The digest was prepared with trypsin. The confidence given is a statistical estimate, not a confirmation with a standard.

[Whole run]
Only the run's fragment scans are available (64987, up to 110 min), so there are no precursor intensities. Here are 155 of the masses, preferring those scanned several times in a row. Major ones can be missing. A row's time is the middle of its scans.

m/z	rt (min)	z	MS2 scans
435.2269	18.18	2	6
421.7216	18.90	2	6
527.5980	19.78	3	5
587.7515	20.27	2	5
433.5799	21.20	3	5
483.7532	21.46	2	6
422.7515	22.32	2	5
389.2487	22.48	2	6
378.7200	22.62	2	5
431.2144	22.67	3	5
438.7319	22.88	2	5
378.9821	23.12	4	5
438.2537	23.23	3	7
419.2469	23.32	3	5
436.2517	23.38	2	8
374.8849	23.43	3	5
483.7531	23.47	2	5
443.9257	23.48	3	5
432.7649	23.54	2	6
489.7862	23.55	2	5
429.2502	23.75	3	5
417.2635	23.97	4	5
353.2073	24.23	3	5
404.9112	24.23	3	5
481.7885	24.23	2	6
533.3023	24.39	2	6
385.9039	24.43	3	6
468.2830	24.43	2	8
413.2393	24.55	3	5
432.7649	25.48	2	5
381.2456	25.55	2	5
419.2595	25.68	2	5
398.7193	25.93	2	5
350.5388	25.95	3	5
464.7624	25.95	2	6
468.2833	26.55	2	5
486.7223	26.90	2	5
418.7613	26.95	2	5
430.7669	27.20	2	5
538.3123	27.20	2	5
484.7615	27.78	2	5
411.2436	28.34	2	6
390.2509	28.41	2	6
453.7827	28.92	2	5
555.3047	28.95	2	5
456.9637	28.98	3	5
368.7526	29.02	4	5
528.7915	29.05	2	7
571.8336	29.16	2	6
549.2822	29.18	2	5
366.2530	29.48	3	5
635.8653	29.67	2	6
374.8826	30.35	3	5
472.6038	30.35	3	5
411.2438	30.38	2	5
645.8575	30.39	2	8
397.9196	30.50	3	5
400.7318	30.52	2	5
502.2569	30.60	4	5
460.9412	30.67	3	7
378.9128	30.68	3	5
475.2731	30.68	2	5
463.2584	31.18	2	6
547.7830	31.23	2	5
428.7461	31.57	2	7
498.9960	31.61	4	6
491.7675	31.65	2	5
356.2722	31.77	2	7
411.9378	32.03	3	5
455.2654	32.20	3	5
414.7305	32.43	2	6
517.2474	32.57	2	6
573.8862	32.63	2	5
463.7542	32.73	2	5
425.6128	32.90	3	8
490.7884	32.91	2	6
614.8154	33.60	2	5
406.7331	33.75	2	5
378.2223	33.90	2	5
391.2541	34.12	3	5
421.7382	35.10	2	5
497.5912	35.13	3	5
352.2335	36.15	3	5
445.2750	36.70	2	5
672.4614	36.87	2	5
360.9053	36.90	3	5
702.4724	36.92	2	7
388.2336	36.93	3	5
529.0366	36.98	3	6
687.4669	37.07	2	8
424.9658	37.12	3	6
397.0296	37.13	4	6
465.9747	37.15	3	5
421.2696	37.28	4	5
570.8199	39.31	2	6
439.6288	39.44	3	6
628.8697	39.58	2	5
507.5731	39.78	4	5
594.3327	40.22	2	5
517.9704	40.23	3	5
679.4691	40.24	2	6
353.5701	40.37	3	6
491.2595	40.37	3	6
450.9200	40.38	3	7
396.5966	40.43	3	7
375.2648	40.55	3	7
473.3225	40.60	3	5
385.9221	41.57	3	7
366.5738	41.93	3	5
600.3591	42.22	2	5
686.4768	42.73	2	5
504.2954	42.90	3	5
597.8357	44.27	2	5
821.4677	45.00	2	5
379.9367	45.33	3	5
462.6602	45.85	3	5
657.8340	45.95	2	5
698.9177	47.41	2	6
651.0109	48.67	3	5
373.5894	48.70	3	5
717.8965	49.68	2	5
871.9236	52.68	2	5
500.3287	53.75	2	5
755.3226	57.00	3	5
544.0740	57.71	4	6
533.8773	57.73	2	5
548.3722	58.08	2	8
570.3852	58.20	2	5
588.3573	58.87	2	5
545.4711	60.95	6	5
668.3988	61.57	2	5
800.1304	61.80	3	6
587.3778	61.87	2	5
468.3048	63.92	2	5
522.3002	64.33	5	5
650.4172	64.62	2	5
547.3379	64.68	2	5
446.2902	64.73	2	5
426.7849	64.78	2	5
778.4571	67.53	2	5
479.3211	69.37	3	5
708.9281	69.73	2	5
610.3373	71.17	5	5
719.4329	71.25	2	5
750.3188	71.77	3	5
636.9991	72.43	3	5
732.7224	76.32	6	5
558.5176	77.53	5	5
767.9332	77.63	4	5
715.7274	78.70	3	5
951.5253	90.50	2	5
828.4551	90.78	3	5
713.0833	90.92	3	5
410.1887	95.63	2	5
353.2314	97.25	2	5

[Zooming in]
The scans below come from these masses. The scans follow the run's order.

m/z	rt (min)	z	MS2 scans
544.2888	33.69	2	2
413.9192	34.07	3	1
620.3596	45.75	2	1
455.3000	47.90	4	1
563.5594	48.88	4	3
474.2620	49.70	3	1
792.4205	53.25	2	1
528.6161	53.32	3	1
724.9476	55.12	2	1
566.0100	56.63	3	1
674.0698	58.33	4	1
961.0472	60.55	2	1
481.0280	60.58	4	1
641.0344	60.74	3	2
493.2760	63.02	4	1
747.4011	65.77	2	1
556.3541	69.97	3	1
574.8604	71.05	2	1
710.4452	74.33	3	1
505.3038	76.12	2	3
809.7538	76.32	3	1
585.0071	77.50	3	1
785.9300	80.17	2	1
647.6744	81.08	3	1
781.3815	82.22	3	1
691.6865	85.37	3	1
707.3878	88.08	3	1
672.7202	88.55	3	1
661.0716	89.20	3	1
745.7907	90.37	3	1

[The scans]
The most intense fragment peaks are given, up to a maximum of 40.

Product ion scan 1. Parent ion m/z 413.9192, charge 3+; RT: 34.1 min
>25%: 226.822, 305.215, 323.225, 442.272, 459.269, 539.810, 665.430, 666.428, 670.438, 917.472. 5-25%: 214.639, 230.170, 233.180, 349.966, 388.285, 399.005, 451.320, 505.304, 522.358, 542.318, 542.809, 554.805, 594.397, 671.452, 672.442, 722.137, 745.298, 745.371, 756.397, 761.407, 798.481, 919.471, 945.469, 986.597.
Proposed sequence: none found

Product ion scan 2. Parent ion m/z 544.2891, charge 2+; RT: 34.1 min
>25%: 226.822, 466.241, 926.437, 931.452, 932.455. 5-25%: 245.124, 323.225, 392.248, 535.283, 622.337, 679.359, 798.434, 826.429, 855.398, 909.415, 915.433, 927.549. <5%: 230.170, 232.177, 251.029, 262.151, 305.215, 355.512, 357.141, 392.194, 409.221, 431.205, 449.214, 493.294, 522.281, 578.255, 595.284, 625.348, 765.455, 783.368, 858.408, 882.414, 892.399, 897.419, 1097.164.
Proposed sequence: (+304.21)-STEGFSR (99%)
Fragment assignments:
245.124 y(2)-17
262.151 y(2)
305.215 tag ion
392.194 y(3)-17
392.248 b(1)
409.221 y(3)
449.214 y(4)-17
466.241 y(4)
493.294 b(2)
535.283 prec-18^2
578.255 y(5)-17
595.284 y(5)
622.337 b(3)
679.359 b(4)
798.434 a(5)
826.429 b(5)

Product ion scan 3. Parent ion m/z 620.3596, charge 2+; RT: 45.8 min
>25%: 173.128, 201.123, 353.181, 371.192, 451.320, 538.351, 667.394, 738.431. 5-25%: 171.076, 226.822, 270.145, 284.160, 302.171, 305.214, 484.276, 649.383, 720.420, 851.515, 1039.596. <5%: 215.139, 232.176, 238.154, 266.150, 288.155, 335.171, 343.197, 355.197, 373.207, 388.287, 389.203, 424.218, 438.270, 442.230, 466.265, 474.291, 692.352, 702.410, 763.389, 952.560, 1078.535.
Proposed sequence: SISTIAESK(+304.21) (99%)
Fragment assignments:
173.128 a(2)
201.123 b(2)
215.139 internal TI
270.145 b(3)-18
284.160 internal IST-18
288.155 b(3)
302.171 internal IST
305.214 tag ion
371.192 b(4)-18
373.207 internal STIA
389.203 b(4)
451.320 y(1)
484.276 b(5)-18
538.351 y(2)
649.383 y(3)-18
667.394 y(3)
720.420 y(4)-18
738.431 y(4)
851.515 y(5)
952.560 y(6)
1039.596 y(7)

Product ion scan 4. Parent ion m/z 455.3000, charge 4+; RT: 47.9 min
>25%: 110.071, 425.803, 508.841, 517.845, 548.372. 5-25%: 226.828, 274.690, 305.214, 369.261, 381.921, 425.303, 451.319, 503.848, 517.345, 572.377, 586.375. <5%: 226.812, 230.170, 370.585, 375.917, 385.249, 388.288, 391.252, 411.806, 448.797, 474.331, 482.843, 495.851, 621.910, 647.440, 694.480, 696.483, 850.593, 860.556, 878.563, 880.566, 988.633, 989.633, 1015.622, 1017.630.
Proposed sequence: (+304.21)-K(+304.21)IPSHVPK(+304.21) (99%)
Fragment assignments:
110.071 Imm-H
274.690 y(2)^2
305.214 tag ion
369.261 b(1)^2
391.252 b(5)^3
425.803 b(2)^2
451.319 y(1)
474.331 b(3)^2
508.841 b(4)-18^2
517.845 b(4)^2
548.372 y(2)
586.375 b(5)^2
647.440 y(3)
850.593 b(2)

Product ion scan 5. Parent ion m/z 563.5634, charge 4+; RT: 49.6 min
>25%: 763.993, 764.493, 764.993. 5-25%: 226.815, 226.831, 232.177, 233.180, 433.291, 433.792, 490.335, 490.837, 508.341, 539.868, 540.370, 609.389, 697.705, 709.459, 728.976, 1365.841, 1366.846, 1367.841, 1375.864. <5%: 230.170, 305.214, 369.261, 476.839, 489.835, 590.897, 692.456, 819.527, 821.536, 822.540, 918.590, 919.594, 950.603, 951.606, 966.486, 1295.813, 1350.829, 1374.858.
Proposed sequence: no peptide assigned

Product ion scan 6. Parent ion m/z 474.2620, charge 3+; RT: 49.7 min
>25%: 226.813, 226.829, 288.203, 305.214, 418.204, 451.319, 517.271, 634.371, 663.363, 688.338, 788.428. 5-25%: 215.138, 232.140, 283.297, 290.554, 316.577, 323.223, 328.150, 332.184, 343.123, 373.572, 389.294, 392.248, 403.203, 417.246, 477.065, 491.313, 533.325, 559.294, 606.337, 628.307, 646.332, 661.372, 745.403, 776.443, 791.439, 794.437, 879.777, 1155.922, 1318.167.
Proposed sequence: (+304.21)-SVDGIQVGEGR (99%)
Fragment assignments:
232.140 y(2)
305.214 tag ion
392.248 b(1)
418.204 y(4)
491.313 b(2)
517.271 y(5)
606.337 b(3)
628.307 y(6)-17
663.363 b(4)
776.443 b(5)

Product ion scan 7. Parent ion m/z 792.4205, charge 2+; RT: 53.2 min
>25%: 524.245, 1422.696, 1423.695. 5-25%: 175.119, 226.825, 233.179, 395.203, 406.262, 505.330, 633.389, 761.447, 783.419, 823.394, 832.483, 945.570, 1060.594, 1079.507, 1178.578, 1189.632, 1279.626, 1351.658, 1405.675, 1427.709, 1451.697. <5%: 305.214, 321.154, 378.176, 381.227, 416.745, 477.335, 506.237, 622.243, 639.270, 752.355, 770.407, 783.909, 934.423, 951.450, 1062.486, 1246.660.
Proposed sequence: (+304.21)-TVQQAIDEGYR (99%)
Fragment assignments:
175.119 y(1)
305.214 tag ion
321.154 y(2)-17
378.176 y(3)-17
395.203 y(3)
406.262 b(1)
477.335 a(2)
505.330 b(2)
506.237 y(4)-18
524.245 y(4)
622.243 y(5)-17
633.389 b(3)
639.270 y(5)
752.355 y(6)
761.447 b(4)
783.419 prec-18^2
783.909 prec-17^2
823.394 y(7)
832.483 b(5)
934.423 y(8)-17
945.570 b(6)
951.450 y(8)
1060.594 b(7)
1062.486 y(9)-17
1079.507 y(9)
1178.578 y(10)
1189.632 b(8)
1246.660 b(9)

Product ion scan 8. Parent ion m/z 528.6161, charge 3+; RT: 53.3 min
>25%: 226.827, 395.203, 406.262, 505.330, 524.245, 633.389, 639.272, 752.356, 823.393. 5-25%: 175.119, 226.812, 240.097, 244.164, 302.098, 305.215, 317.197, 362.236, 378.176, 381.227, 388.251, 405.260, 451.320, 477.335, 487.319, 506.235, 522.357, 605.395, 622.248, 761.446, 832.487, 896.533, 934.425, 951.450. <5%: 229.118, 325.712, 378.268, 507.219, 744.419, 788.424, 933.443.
Same neutral mass as scan 7, in a different charge state and at about the same time. Shared peaks include that scan's b(5), y(1), y(3), y(4), y(5), y(6), y(7) and y(8).
Proposed sequence: (+304.21)-TVQQAIDEGYR (99%)
Fragment assignments:
175.119 y(1)
229.118 internal ID
302.098 internal DEG
305.215 tag ion
378.176 y(3)-17
378.268 a(1)
395.203 y(3)
406.262 b(1)
477.335 a(2)
487.319 b(2)-18
505.330 b(2)
506.235 y(4)-18
507.219 y(4)-17
524.245 y(4)
605.395 a(3)
622.248 y(5)-17
633.389 b(3)
639.272 y(5)
744.419 b(4)-17
752.356 y(6)
761.446 b(4)
823.393 y(7)
832.487 b(5)
933.443 y(8)-18
934.425 y(8)-17
951.450 y(8)

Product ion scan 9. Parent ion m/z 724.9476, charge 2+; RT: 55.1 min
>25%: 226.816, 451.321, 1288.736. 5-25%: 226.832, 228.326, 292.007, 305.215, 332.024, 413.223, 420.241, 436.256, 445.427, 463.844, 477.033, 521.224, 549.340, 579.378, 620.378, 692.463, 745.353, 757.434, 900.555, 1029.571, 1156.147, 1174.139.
Proposed sequence: (+304.21)-MIAHLQK(+304.21) (99%)
Fragment assignments:
305.215 tag ion
436.256 b(1)
451.321 y(1)
549.340 b(2)
579.378 y(2)
620.378 b(3)
692.463 y(3)
757.434 b(4)
900.555 y(5)

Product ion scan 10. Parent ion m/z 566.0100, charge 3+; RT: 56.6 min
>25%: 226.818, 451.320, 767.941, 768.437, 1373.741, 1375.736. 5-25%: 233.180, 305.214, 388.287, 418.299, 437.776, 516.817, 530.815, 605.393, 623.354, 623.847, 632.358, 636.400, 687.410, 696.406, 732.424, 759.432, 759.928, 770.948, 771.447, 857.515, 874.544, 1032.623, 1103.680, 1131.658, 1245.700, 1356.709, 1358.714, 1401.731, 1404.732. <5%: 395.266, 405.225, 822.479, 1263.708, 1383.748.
Proposed sequence: (+304.21)-RVGSLGWANK(+304.21) (65%)
Fragment assignments:
305.214 tag ion
437.776 b(6)^2
451.320 y(1)
530.815 b(7)^2
623.354 b(9)^2
636.400 y(3)
687.410 b(4)-17
822.479 y(4)
857.515 b(6)-17
874.544 b(6)
1131.658 b(8)
1245.700 b(9)

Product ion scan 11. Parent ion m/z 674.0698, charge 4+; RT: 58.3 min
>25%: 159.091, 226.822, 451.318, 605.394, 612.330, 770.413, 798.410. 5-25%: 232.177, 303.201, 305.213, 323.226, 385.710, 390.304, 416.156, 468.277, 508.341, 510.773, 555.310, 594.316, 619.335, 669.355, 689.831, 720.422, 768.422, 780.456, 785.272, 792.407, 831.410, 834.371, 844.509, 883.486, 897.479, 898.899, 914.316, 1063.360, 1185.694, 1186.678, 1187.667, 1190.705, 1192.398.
Proposed sequence: (+304.21)-YSGWVESSDNDEHYDPGK(+304.21) (99%)
Fragment assignments:
159.091 Imm-W
303.201 y(3)^2
305.213 tag ion
416.156 internal HYD
451.318 y(1)
468.277 b(1)
508.341 y(2)
510.773 y(6)^2
555.310 b(2)
594.316 b(3)-18
605.394 y(3)
612.330 b(3)
689.831 y(9)^2
720.422 y(4)
770.413 a(4)
798.410 b(4)
834.371 y(12)^2
883.486 y(5)
897.479 b(5)
898.899 y(13)^2

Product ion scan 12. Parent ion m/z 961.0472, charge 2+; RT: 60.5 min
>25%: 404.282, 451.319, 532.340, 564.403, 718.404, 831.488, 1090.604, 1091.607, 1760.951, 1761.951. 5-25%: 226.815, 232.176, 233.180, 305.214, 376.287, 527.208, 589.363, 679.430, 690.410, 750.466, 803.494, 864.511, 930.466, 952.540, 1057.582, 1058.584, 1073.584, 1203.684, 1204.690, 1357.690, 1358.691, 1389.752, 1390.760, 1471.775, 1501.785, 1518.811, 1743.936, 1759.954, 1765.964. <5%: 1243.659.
Proposed sequence: (+304.21)-VQGEIPENADLK(+304.21) (99%)
Fragment assignments:
305.214 tag ion
376.287 a(1)
404.282 b(1)
451.319 y(1)
527.208 internal PENAD
532.340 b(2)
564.403 y(2)
589.363 b(3)
679.430 y(3)
690.410 a(4)
718.404 b(4)
750.466 y(4)
803.494 a(5)
831.488 b(5)
864.511 y(5)
952.540 prec-17^2
1057.582 b(7)
1058.584 b(7) M+1
1073.584 y(7)-17
1090.604 y(7)
1091.607 y(7) M+1
1203.684 y(8)
1204.690 y(8) M+1
1357.690 b(10)
1389.752 y(10)

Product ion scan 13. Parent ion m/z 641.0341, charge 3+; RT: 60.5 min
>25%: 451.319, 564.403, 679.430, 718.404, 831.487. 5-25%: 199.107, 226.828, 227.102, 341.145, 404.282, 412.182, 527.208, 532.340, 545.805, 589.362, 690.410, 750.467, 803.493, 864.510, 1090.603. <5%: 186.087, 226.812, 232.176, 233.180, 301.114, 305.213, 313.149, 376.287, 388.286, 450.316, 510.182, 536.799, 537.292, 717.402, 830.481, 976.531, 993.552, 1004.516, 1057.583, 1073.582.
The same neutral mass as scan 12, at another charge and at about the same time. Recurring here: scan 12's b(5), b(7), y(1), y(2), y(3), y(4), y(5) and y(7).
Proposed sequence: (+304.21)-VQGEIPENADLK(+304.21) (99%)
Fragment assignments:
186.087 internal QG
199.107 internal PE-28
227.102 internal PE
301.114 internal NAD
305.213 tag ion
341.145 internal PEN
376.287 a(1)
404.282 b(1)
412.182 internal PENA
451.319 y(1)
527.208 internal PENAD
532.340 b(2)
536.799 y(7)-18^2
537.292 y(7)-17^2
545.805 y(7)^2
564.403 y(2)
589.362 b(3)
679.430 y(3)
690.410 a(4)
718.404 b(4)
750.467 y(4)
803.493 a(5)
831.487 b(5)
864.510 y(5)
976.531 y(6)-17
993.552 y(6)
1057.583 b(7)
1073.582 y(7)-17
1090.603 y(7)

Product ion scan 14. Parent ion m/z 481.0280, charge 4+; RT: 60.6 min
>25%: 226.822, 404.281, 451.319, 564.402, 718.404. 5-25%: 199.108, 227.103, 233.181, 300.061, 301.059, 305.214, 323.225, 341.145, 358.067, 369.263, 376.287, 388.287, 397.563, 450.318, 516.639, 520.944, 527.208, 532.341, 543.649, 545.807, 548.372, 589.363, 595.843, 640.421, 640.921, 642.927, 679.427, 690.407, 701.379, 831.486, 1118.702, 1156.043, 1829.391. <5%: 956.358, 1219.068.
Same neutral mass as scan 13, at another charge and at about the same time. Shared peaks include scan 13's b(2), b(3), b(4), b(5), y(1), y(2), y(3) and y(7)^2.
Proposed sequence: (+304.21)-VQGEIPENADLK(+304.21) (99%)
Fragment assignments:
199.108 internal PE-28
227.103 internal PE
305.214 tag ion
341.145 internal PEN
376.287 a(1)
404.281 b(1)
451.319 y(1)
527.208 internal PENAD
532.341 b(2)
545.807 y(7)^2
564.402 y(2)
589.363 b(3)
679.427 y(3)
690.407 a(4)
701.379 b(4)-17
718.404 b(4)
831.486 b(5)

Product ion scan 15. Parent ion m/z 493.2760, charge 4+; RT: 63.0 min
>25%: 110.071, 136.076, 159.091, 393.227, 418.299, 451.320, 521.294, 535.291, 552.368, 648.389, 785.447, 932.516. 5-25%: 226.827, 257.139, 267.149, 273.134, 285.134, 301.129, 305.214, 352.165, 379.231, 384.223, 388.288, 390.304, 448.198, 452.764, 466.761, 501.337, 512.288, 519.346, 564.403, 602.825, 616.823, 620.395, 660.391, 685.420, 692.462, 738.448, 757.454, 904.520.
Proposed sequence: (+304.21)-LTEHFHYWTK(+304.21) (99%)
Fragment assignments:
110.071 Imm-H
136.076 Imm-Y
159.091 Imm-W
257.139 internal HF-28
273.134 internal HY-28
285.134 internal HF
301.129 internal HY
305.214 tag ion
384.223 b(4)-18^2
390.304 a(1)
393.227 b(4)^2
418.299 b(1)
448.198 internal FHY
451.320 y(1)
466.761 b(5)^2
501.337 b(2)-18
519.346 b(2)
535.291 b(6)^2
552.368 y(2)
616.823 b(7)^2
620.395 a(3)
648.389 b(3)
738.448 y(3)
757.454 a(4)
785.447 b(4)
904.520 a(5)
932.516 b(5)

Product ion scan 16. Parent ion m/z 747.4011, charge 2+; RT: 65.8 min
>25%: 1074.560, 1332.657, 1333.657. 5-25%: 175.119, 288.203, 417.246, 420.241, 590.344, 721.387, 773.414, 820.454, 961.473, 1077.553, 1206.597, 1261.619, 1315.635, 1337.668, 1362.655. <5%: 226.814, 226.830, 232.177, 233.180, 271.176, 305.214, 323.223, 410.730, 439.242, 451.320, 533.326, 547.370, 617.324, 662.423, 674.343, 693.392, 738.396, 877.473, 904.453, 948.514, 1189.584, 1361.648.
Proposed sequence: (+304.21)-DLGMVGAEELR (99%)
Fragment assignments:
175.119 y(1)
271.176 y(2)-17
288.203 y(2)
305.214 tag ion
417.246 y(3)
420.241 b(1)
533.326 b(2)
590.344 b(3)
617.324 y(5)
674.343 y(6)
693.392 a(4)
721.387 b(4)
738.396 prec-18^2
773.414 y(7)
820.454 b(5)
877.473 b(6)
904.453 y(8)
948.514 b(7)
961.473 y(9)
1074.560 y(10)
1077.553 b(8)
1206.597 b(9)

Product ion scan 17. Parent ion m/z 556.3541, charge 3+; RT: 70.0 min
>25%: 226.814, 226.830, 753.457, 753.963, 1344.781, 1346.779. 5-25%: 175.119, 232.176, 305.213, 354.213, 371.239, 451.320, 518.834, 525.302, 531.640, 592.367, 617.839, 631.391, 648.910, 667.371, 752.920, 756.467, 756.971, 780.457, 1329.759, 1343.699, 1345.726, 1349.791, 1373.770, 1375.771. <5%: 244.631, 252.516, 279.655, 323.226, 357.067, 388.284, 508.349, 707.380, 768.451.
Proposed sequence: (+304.21)-GK(+304.21)IEFLPVR (95%)
Fragment assignments:
175.119 y(1)
305.213 tag ion
354.213 y(3)-17
371.239 y(3)
518.834 b(4)^2
592.367 b(5)^2
631.391 y(5)
648.910 b(6)^2

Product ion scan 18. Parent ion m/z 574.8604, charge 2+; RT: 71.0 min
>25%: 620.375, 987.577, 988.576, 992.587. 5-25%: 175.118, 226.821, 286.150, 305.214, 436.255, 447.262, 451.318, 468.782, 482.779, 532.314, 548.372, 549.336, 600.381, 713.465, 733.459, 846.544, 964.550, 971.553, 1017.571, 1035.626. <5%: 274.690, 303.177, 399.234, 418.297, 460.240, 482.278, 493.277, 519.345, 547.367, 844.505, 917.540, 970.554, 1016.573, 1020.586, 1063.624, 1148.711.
Proposed sequence: (+304.21)-MIALIQR (99%)
Fragment assignments:
175.118 y(1)
286.150 y(2)-17
303.177 y(2)
305.214 tag ion
399.234 y(3)-17
436.255 b(1)
549.336 b(2)
600.381 y(5)
620.375 b(3)
713.465 y(6)
733.459 b(4)
846.544 b(5)
1148.711 prec

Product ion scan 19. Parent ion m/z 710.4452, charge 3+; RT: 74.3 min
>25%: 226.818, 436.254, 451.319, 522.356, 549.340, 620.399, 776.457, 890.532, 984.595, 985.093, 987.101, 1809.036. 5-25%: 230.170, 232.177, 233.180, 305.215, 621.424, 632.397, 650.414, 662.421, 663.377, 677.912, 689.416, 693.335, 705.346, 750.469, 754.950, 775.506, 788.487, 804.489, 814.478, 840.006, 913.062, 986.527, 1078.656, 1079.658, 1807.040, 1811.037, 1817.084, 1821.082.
Proposed sequence: (+304.21)-MLILN(+0.98)GK(+304.21)EVAK(+304.21) (99%)
Fragment assignments:
305.215 tag ion
436.254 b(1)
451.319 y(1)
522.356 y(2)
549.340 b(2)
620.399 y(6)^2
621.424 y(3)
662.421 b(3)
677.912 y(7)^2
750.469 y(4)
754.950 b(8)^2
775.506 b(4)
804.489 b(9)^2
840.006 b(10)^2
890.532 b(5)

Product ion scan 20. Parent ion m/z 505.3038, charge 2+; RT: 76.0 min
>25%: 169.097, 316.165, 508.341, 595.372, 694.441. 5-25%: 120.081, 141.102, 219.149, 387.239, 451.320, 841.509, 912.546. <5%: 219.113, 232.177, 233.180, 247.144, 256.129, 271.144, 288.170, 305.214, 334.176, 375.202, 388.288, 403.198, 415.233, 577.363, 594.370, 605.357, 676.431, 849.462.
Proposed sequence: APFVSGK(+304.21) (95%)
Fragment assignments:
120.081 Imm-F
141.102 a(2)
169.097 b(2)
219.149 internal FV-28
247.144 internal FV
288.170 a(3)
305.214 tag ion
316.165 b(3)
334.176 internal FVS
387.239 a(4)
415.233 b(4)
451.320 y(1)
508.341 y(2)
577.363 y(3)-18
595.372 y(3)
676.431 y(4)-18
694.441 y(4)
841.509 y(5)

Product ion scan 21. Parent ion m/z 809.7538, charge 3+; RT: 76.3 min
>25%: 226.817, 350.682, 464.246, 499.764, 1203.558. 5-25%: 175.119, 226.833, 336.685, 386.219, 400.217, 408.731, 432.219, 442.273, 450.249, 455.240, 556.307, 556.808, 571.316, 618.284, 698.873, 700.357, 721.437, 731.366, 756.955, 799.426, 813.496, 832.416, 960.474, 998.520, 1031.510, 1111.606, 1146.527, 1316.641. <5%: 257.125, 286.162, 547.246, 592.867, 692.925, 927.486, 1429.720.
Proposed sequence: (+304.21)-HEEVQALLGDAQTIADQER (99%)
Fragment assignments:
175.119 y(1)
286.162 b(2)^2
350.682 b(3)^2
400.217 b(4)^2
432.219 y(3)
442.273 b(1)
455.240 b(5)-18^2
464.246 b(5)^2
499.764 b(6)^2
547.246 y(4)
556.307 b(7)^2
571.316 b(2)
618.284 y(5)
698.873 b(10)^2
700.357 b(3)
731.366 y(6)
799.426 b(4)
832.416 y(7)
927.486 b(5)
960.474 y(8)
998.520 b(6)
1031.510 y(9)
1111.606 b(7)
1146.527 y(10)
1203.558 y(11)
1316.641 y(12)
1429.720 y(13)

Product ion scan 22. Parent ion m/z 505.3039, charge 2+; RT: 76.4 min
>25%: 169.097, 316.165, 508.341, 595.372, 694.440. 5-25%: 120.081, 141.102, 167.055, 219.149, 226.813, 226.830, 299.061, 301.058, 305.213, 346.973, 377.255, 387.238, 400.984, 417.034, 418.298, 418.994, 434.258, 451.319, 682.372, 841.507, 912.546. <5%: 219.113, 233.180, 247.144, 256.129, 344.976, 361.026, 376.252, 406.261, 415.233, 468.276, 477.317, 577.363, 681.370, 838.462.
The same precursor as scan 20 and at about the same time. Recurring here: that scan's b(2), b(3), b(4), y(1), y(2), y(3), y(4) and y(5).
Proposed sequence: APFVSGK(+304.21) (95%)
Fragment assignments:
120.081 Imm-F
141.102 a(2)
169.097 b(2)
219.149 internal FV-28
247.144 internal FV
305.213 tag ion
316.165 b(3)
387.238 a(4)
415.233 b(4)
451.319 y(1)
508.341 y(2)
577.363 y(3)-18
595.372 y(3)
694.440 y(4)
841.507 y(5)

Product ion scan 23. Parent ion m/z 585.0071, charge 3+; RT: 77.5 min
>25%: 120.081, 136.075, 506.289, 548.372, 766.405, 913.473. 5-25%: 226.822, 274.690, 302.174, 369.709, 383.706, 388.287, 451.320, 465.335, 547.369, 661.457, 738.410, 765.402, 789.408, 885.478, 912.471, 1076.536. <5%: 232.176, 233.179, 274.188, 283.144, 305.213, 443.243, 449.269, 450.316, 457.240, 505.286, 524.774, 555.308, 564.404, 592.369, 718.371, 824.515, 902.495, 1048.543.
Proposed sequence: unassigned

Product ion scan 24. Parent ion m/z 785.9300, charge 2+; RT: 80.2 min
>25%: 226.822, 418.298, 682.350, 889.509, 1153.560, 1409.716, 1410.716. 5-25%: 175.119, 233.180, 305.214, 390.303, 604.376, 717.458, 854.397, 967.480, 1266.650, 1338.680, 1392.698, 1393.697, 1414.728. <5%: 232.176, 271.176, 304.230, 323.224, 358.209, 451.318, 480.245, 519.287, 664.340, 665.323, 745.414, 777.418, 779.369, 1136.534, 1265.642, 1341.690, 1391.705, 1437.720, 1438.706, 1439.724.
Proposed sequence: (+304.21)-IWLGDYGSSLR (99%)
Fragment assignments:
175.119 y(1)
271.176 y(2)-17
305.214 tag ion
358.209 y(3)-17
390.303 a(1)
418.298 b(1)
519.287 y(5)
604.376 b(2)
664.340 y(6)-18
665.323 y(6)-17
682.350 y(6)
717.458 b(3)
777.418 prec-17^2
779.369 y(7)-18
854.397 y(8)
889.509 b(5)
967.480 y(9)
1136.534 y(10)-17
1153.560 y(10)
1265.642 b(9)-18

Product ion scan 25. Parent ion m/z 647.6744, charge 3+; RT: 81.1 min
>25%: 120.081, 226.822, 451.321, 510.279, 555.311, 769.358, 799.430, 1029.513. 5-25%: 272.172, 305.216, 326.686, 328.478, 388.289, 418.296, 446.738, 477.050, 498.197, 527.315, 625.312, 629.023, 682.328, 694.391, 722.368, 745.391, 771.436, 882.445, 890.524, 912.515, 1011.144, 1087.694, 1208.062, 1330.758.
Proposed sequence: (+304.21)-SYPFIFLSGDTHPR (99%)
Fragment assignments:
120.081 Imm-F
272.172 y(2)
305.216 tag ion
510.279 y(4)
527.315 a(2)
555.311 b(2)
625.312 y(5)
682.328 y(6)
769.358 y(7)
771.436 a(4)
799.430 b(4)
882.445 y(8)
912.515 b(5)
1029.513 y(9)

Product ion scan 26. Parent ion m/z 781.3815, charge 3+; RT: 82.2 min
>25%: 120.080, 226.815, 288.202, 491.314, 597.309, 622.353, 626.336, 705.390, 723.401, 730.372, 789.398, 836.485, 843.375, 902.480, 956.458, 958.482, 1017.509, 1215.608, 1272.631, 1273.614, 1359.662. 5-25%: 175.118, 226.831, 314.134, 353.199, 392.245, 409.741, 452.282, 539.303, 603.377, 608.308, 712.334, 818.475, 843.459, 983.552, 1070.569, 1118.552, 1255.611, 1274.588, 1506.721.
Proposed sequence: (+304.21)-FYDIDEGEILMDGHDLR (99%)
Fragment assignments:
120.080 Imm-F
175.118 y(1)
288.202 y(2)
452.282 b(1)
597.309 y(5)
712.334 y(6)
730.372 b(3)
843.375 y(7)
843.459 b(4)
956.458 y(8)
958.482 b(5)
1255.611 y(11)
Further peaks fit a co-eluting peptide: (+304.21)-SVMTLFSGPTDIYSHQVR/3 at m/z 781.41, with b(2) 491.314, y(4) 539.303, b(3) 622.353, y(5) 626.336, b(4) 723.401, y(6) 789.398, b(5) 836.485, y(7) 902.480, b(6) 983.552, y(8) 1017.509, y(9) 1118.552, y(10) 1215.608, y(11) 1272.631, y(12) 1359.662, y(13) 1506.721

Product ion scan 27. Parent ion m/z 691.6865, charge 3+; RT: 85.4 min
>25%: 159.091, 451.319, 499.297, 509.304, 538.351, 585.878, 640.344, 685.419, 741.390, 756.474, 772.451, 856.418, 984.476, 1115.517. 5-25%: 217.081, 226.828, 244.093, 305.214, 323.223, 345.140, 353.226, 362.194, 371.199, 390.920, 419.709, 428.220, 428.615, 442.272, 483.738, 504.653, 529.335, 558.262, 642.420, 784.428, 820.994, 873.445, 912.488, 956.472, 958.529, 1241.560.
Proposed sequence: (+304.21)-GFMTDQMWSFSK(+304.21) (99%)
Fragment assignments:
159.091 Imm-W
217.081 internal TD
244.093 internal DQ
305.214 tag ion
345.140 internal TDQ
451.319 y(1)
509.304 b(2)
538.351 y(2)
640.344 b(3)
685.419 y(3)
741.390 b(4)
772.451 y(4)
856.418 b(5)
958.529 y(5)
984.476 b(6)
1115.517 b(7)

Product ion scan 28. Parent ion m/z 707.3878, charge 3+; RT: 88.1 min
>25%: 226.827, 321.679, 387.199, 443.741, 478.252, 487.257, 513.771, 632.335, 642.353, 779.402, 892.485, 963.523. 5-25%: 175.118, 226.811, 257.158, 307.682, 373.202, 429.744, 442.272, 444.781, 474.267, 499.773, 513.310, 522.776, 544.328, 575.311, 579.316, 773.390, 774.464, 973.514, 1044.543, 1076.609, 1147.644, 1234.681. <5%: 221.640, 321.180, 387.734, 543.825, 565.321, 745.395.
Proposed sequence: (+304.21)-HAEMLSALALFGTGLER (99%)
Fragment assignments:
175.118 y(1)
221.640 b(1)^2
257.158 b(2)^2
321.679 b(3)^2
387.199 b(4)^2
442.272 b(1)
443.741 b(5)^2
474.267 y(4)
478.252 b(6)-18^2
487.257 b(6)^2
513.310 b(2)
513.771 b(7)-18^2
522.776 b(7)^2
565.321 y(11)-18^2
575.311 y(5)
579.316 b(8)^2
632.335 y(6)
642.353 b(3)
745.395 a(4)
773.390 b(4)
779.402 y(7)
892.485 y(8)
963.523 y(9)
973.514 b(6)
1044.543 b(7)
1076.609 y(10)
1147.644 y(11)
1234.681 y(12)

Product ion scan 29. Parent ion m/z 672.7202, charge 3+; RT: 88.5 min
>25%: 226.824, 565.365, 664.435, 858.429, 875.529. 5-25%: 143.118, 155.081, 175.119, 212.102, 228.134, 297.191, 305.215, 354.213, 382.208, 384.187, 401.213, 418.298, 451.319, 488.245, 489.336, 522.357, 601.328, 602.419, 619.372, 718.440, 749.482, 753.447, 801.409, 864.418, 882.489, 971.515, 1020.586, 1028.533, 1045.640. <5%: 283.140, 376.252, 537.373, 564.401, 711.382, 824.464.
Proposed sequence: (+304.21)-LFVPGGLGLGEALSPER (99%)
Fragment assignments:
155.081 internal PG
175.119 y(1)
212.102 internal PGG
228.134 internal GGL
305.215 tag ion
382.208 internal PGGLG
384.187 y(3)-17
401.213 y(3)
418.298 b(1)
488.245 y(4)
537.373 a(2)
565.365 b(2)
601.328 y(5)
664.435 b(3)
801.409 y(7)
858.429 y(8)
875.529 b(6)
971.515 y(9)
1028.533 y(10)
1045.640 b(8)

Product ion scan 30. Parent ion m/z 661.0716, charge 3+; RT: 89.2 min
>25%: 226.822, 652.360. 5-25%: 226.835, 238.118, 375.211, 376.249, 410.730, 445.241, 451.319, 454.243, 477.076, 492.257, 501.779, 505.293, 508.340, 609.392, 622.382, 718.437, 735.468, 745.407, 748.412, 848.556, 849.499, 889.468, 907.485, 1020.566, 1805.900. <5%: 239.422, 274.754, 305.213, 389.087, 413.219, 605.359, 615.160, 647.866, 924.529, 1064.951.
Proposed sequence: (+304.21)-AEFPASLLILNGK(+304.21) (99%)
Fragment assignments:
305.213 tag ion
376.249 b(1)
451.319 y(1)
505.293 b(2)
508.340 y(2)
605.359 y(3)-17
622.382 y(3)
652.360 b(3)
718.437 y(4)-17
735.468 y(4)
848.556 y(5)
889.468 b(6)-18
907.485 b(6)
1020.566 b(7)

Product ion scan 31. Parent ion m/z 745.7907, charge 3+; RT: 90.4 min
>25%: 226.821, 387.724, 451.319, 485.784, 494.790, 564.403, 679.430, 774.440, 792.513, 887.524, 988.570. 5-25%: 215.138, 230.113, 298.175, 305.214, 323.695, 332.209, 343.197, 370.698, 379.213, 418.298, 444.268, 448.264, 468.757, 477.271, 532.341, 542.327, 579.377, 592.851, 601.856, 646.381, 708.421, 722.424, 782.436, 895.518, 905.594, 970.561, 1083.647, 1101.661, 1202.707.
Proposed sequence: (+304.21)-LNNQITLTQLLDIK(+304.21) (99%)
Fragment assignments:
215.138 internal IT
230.113 internal TQ
305.214 tag ion
343.197 internal QIT
418.298 b(1)
451.319 y(1)
532.341 b(2)
564.403 y(2)
646.381 b(3)
679.430 y(3)
774.440 b(4)
792.513 y(4)
887.524 b(5)
905.594 y(5)
970.561 b(6)-18
988.570 b(6)
1083.647 b(7)-18
1101.661 b(7)
1202.707 b(8)

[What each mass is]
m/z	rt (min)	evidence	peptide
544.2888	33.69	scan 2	(+304.21)-STEGFSR
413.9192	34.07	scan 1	unknown
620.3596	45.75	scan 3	SISTIAESK(+304.21)
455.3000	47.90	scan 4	(+304.21)-K(+304.21)IPSHVPK(+304.21)
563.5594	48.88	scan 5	unknown
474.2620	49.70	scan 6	(+304.21)-SVDGIQVGEGR
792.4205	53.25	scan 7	(+304.21)-TVQQAIDEGYR
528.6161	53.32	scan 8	(+304.21)-TVQQAIDEGYR
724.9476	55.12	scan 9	(+304.21)-MIAHLQK(+304.21)
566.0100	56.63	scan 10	(+304.21)-RVGSLGWANK(+304.21) (uncertain)
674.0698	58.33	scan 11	(+304.21)-YSGWVESSDNDEHYDPGK(+304.21)
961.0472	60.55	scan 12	(+304.21)-VQGEIPENADLK(+304.21)
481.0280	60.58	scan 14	(+304.21)-VQGEIPENADLK(+304.21)
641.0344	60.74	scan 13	(+304.21)-VQGEIPENADLK(+304.21)
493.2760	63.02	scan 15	(+304.21)-LTEHFHYWTK(+304.21)
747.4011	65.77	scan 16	(+304.21)-DLGMVGAEELR
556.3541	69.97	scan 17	(+304.21)-GK(+304.21)IEFLPVR
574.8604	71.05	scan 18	(+304.21)-MIALIQR
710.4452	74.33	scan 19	(+304.21)-MLILN(+0.98)GK(+304.21)EVAK(+304.21)
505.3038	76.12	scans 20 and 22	APFVSGK(+304.21)
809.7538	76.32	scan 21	(+304.21)-HEEVQALLGDAQTIADQER
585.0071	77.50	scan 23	unknown
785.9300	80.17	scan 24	(+304.21)-IWLGDYGSSLR
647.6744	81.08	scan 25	(+304.21)-SYPFIFLSGDTHPR
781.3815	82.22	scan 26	(+304.21)-FYDIDEGEILMDGHDLR
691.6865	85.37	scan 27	(+304.21)-GFMTDQMWSFSK(+304.21)
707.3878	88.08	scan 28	(+304.21)-HAEMLSALALFGTGLER
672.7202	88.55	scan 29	(+304.21)-LFVPGGLGLGEALSPER
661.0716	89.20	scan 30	(+304.21)-AEFPASLLILNGK(+304.21)
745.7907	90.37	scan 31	(+304.21)-LNNQITLTQLLDIK(+304.21)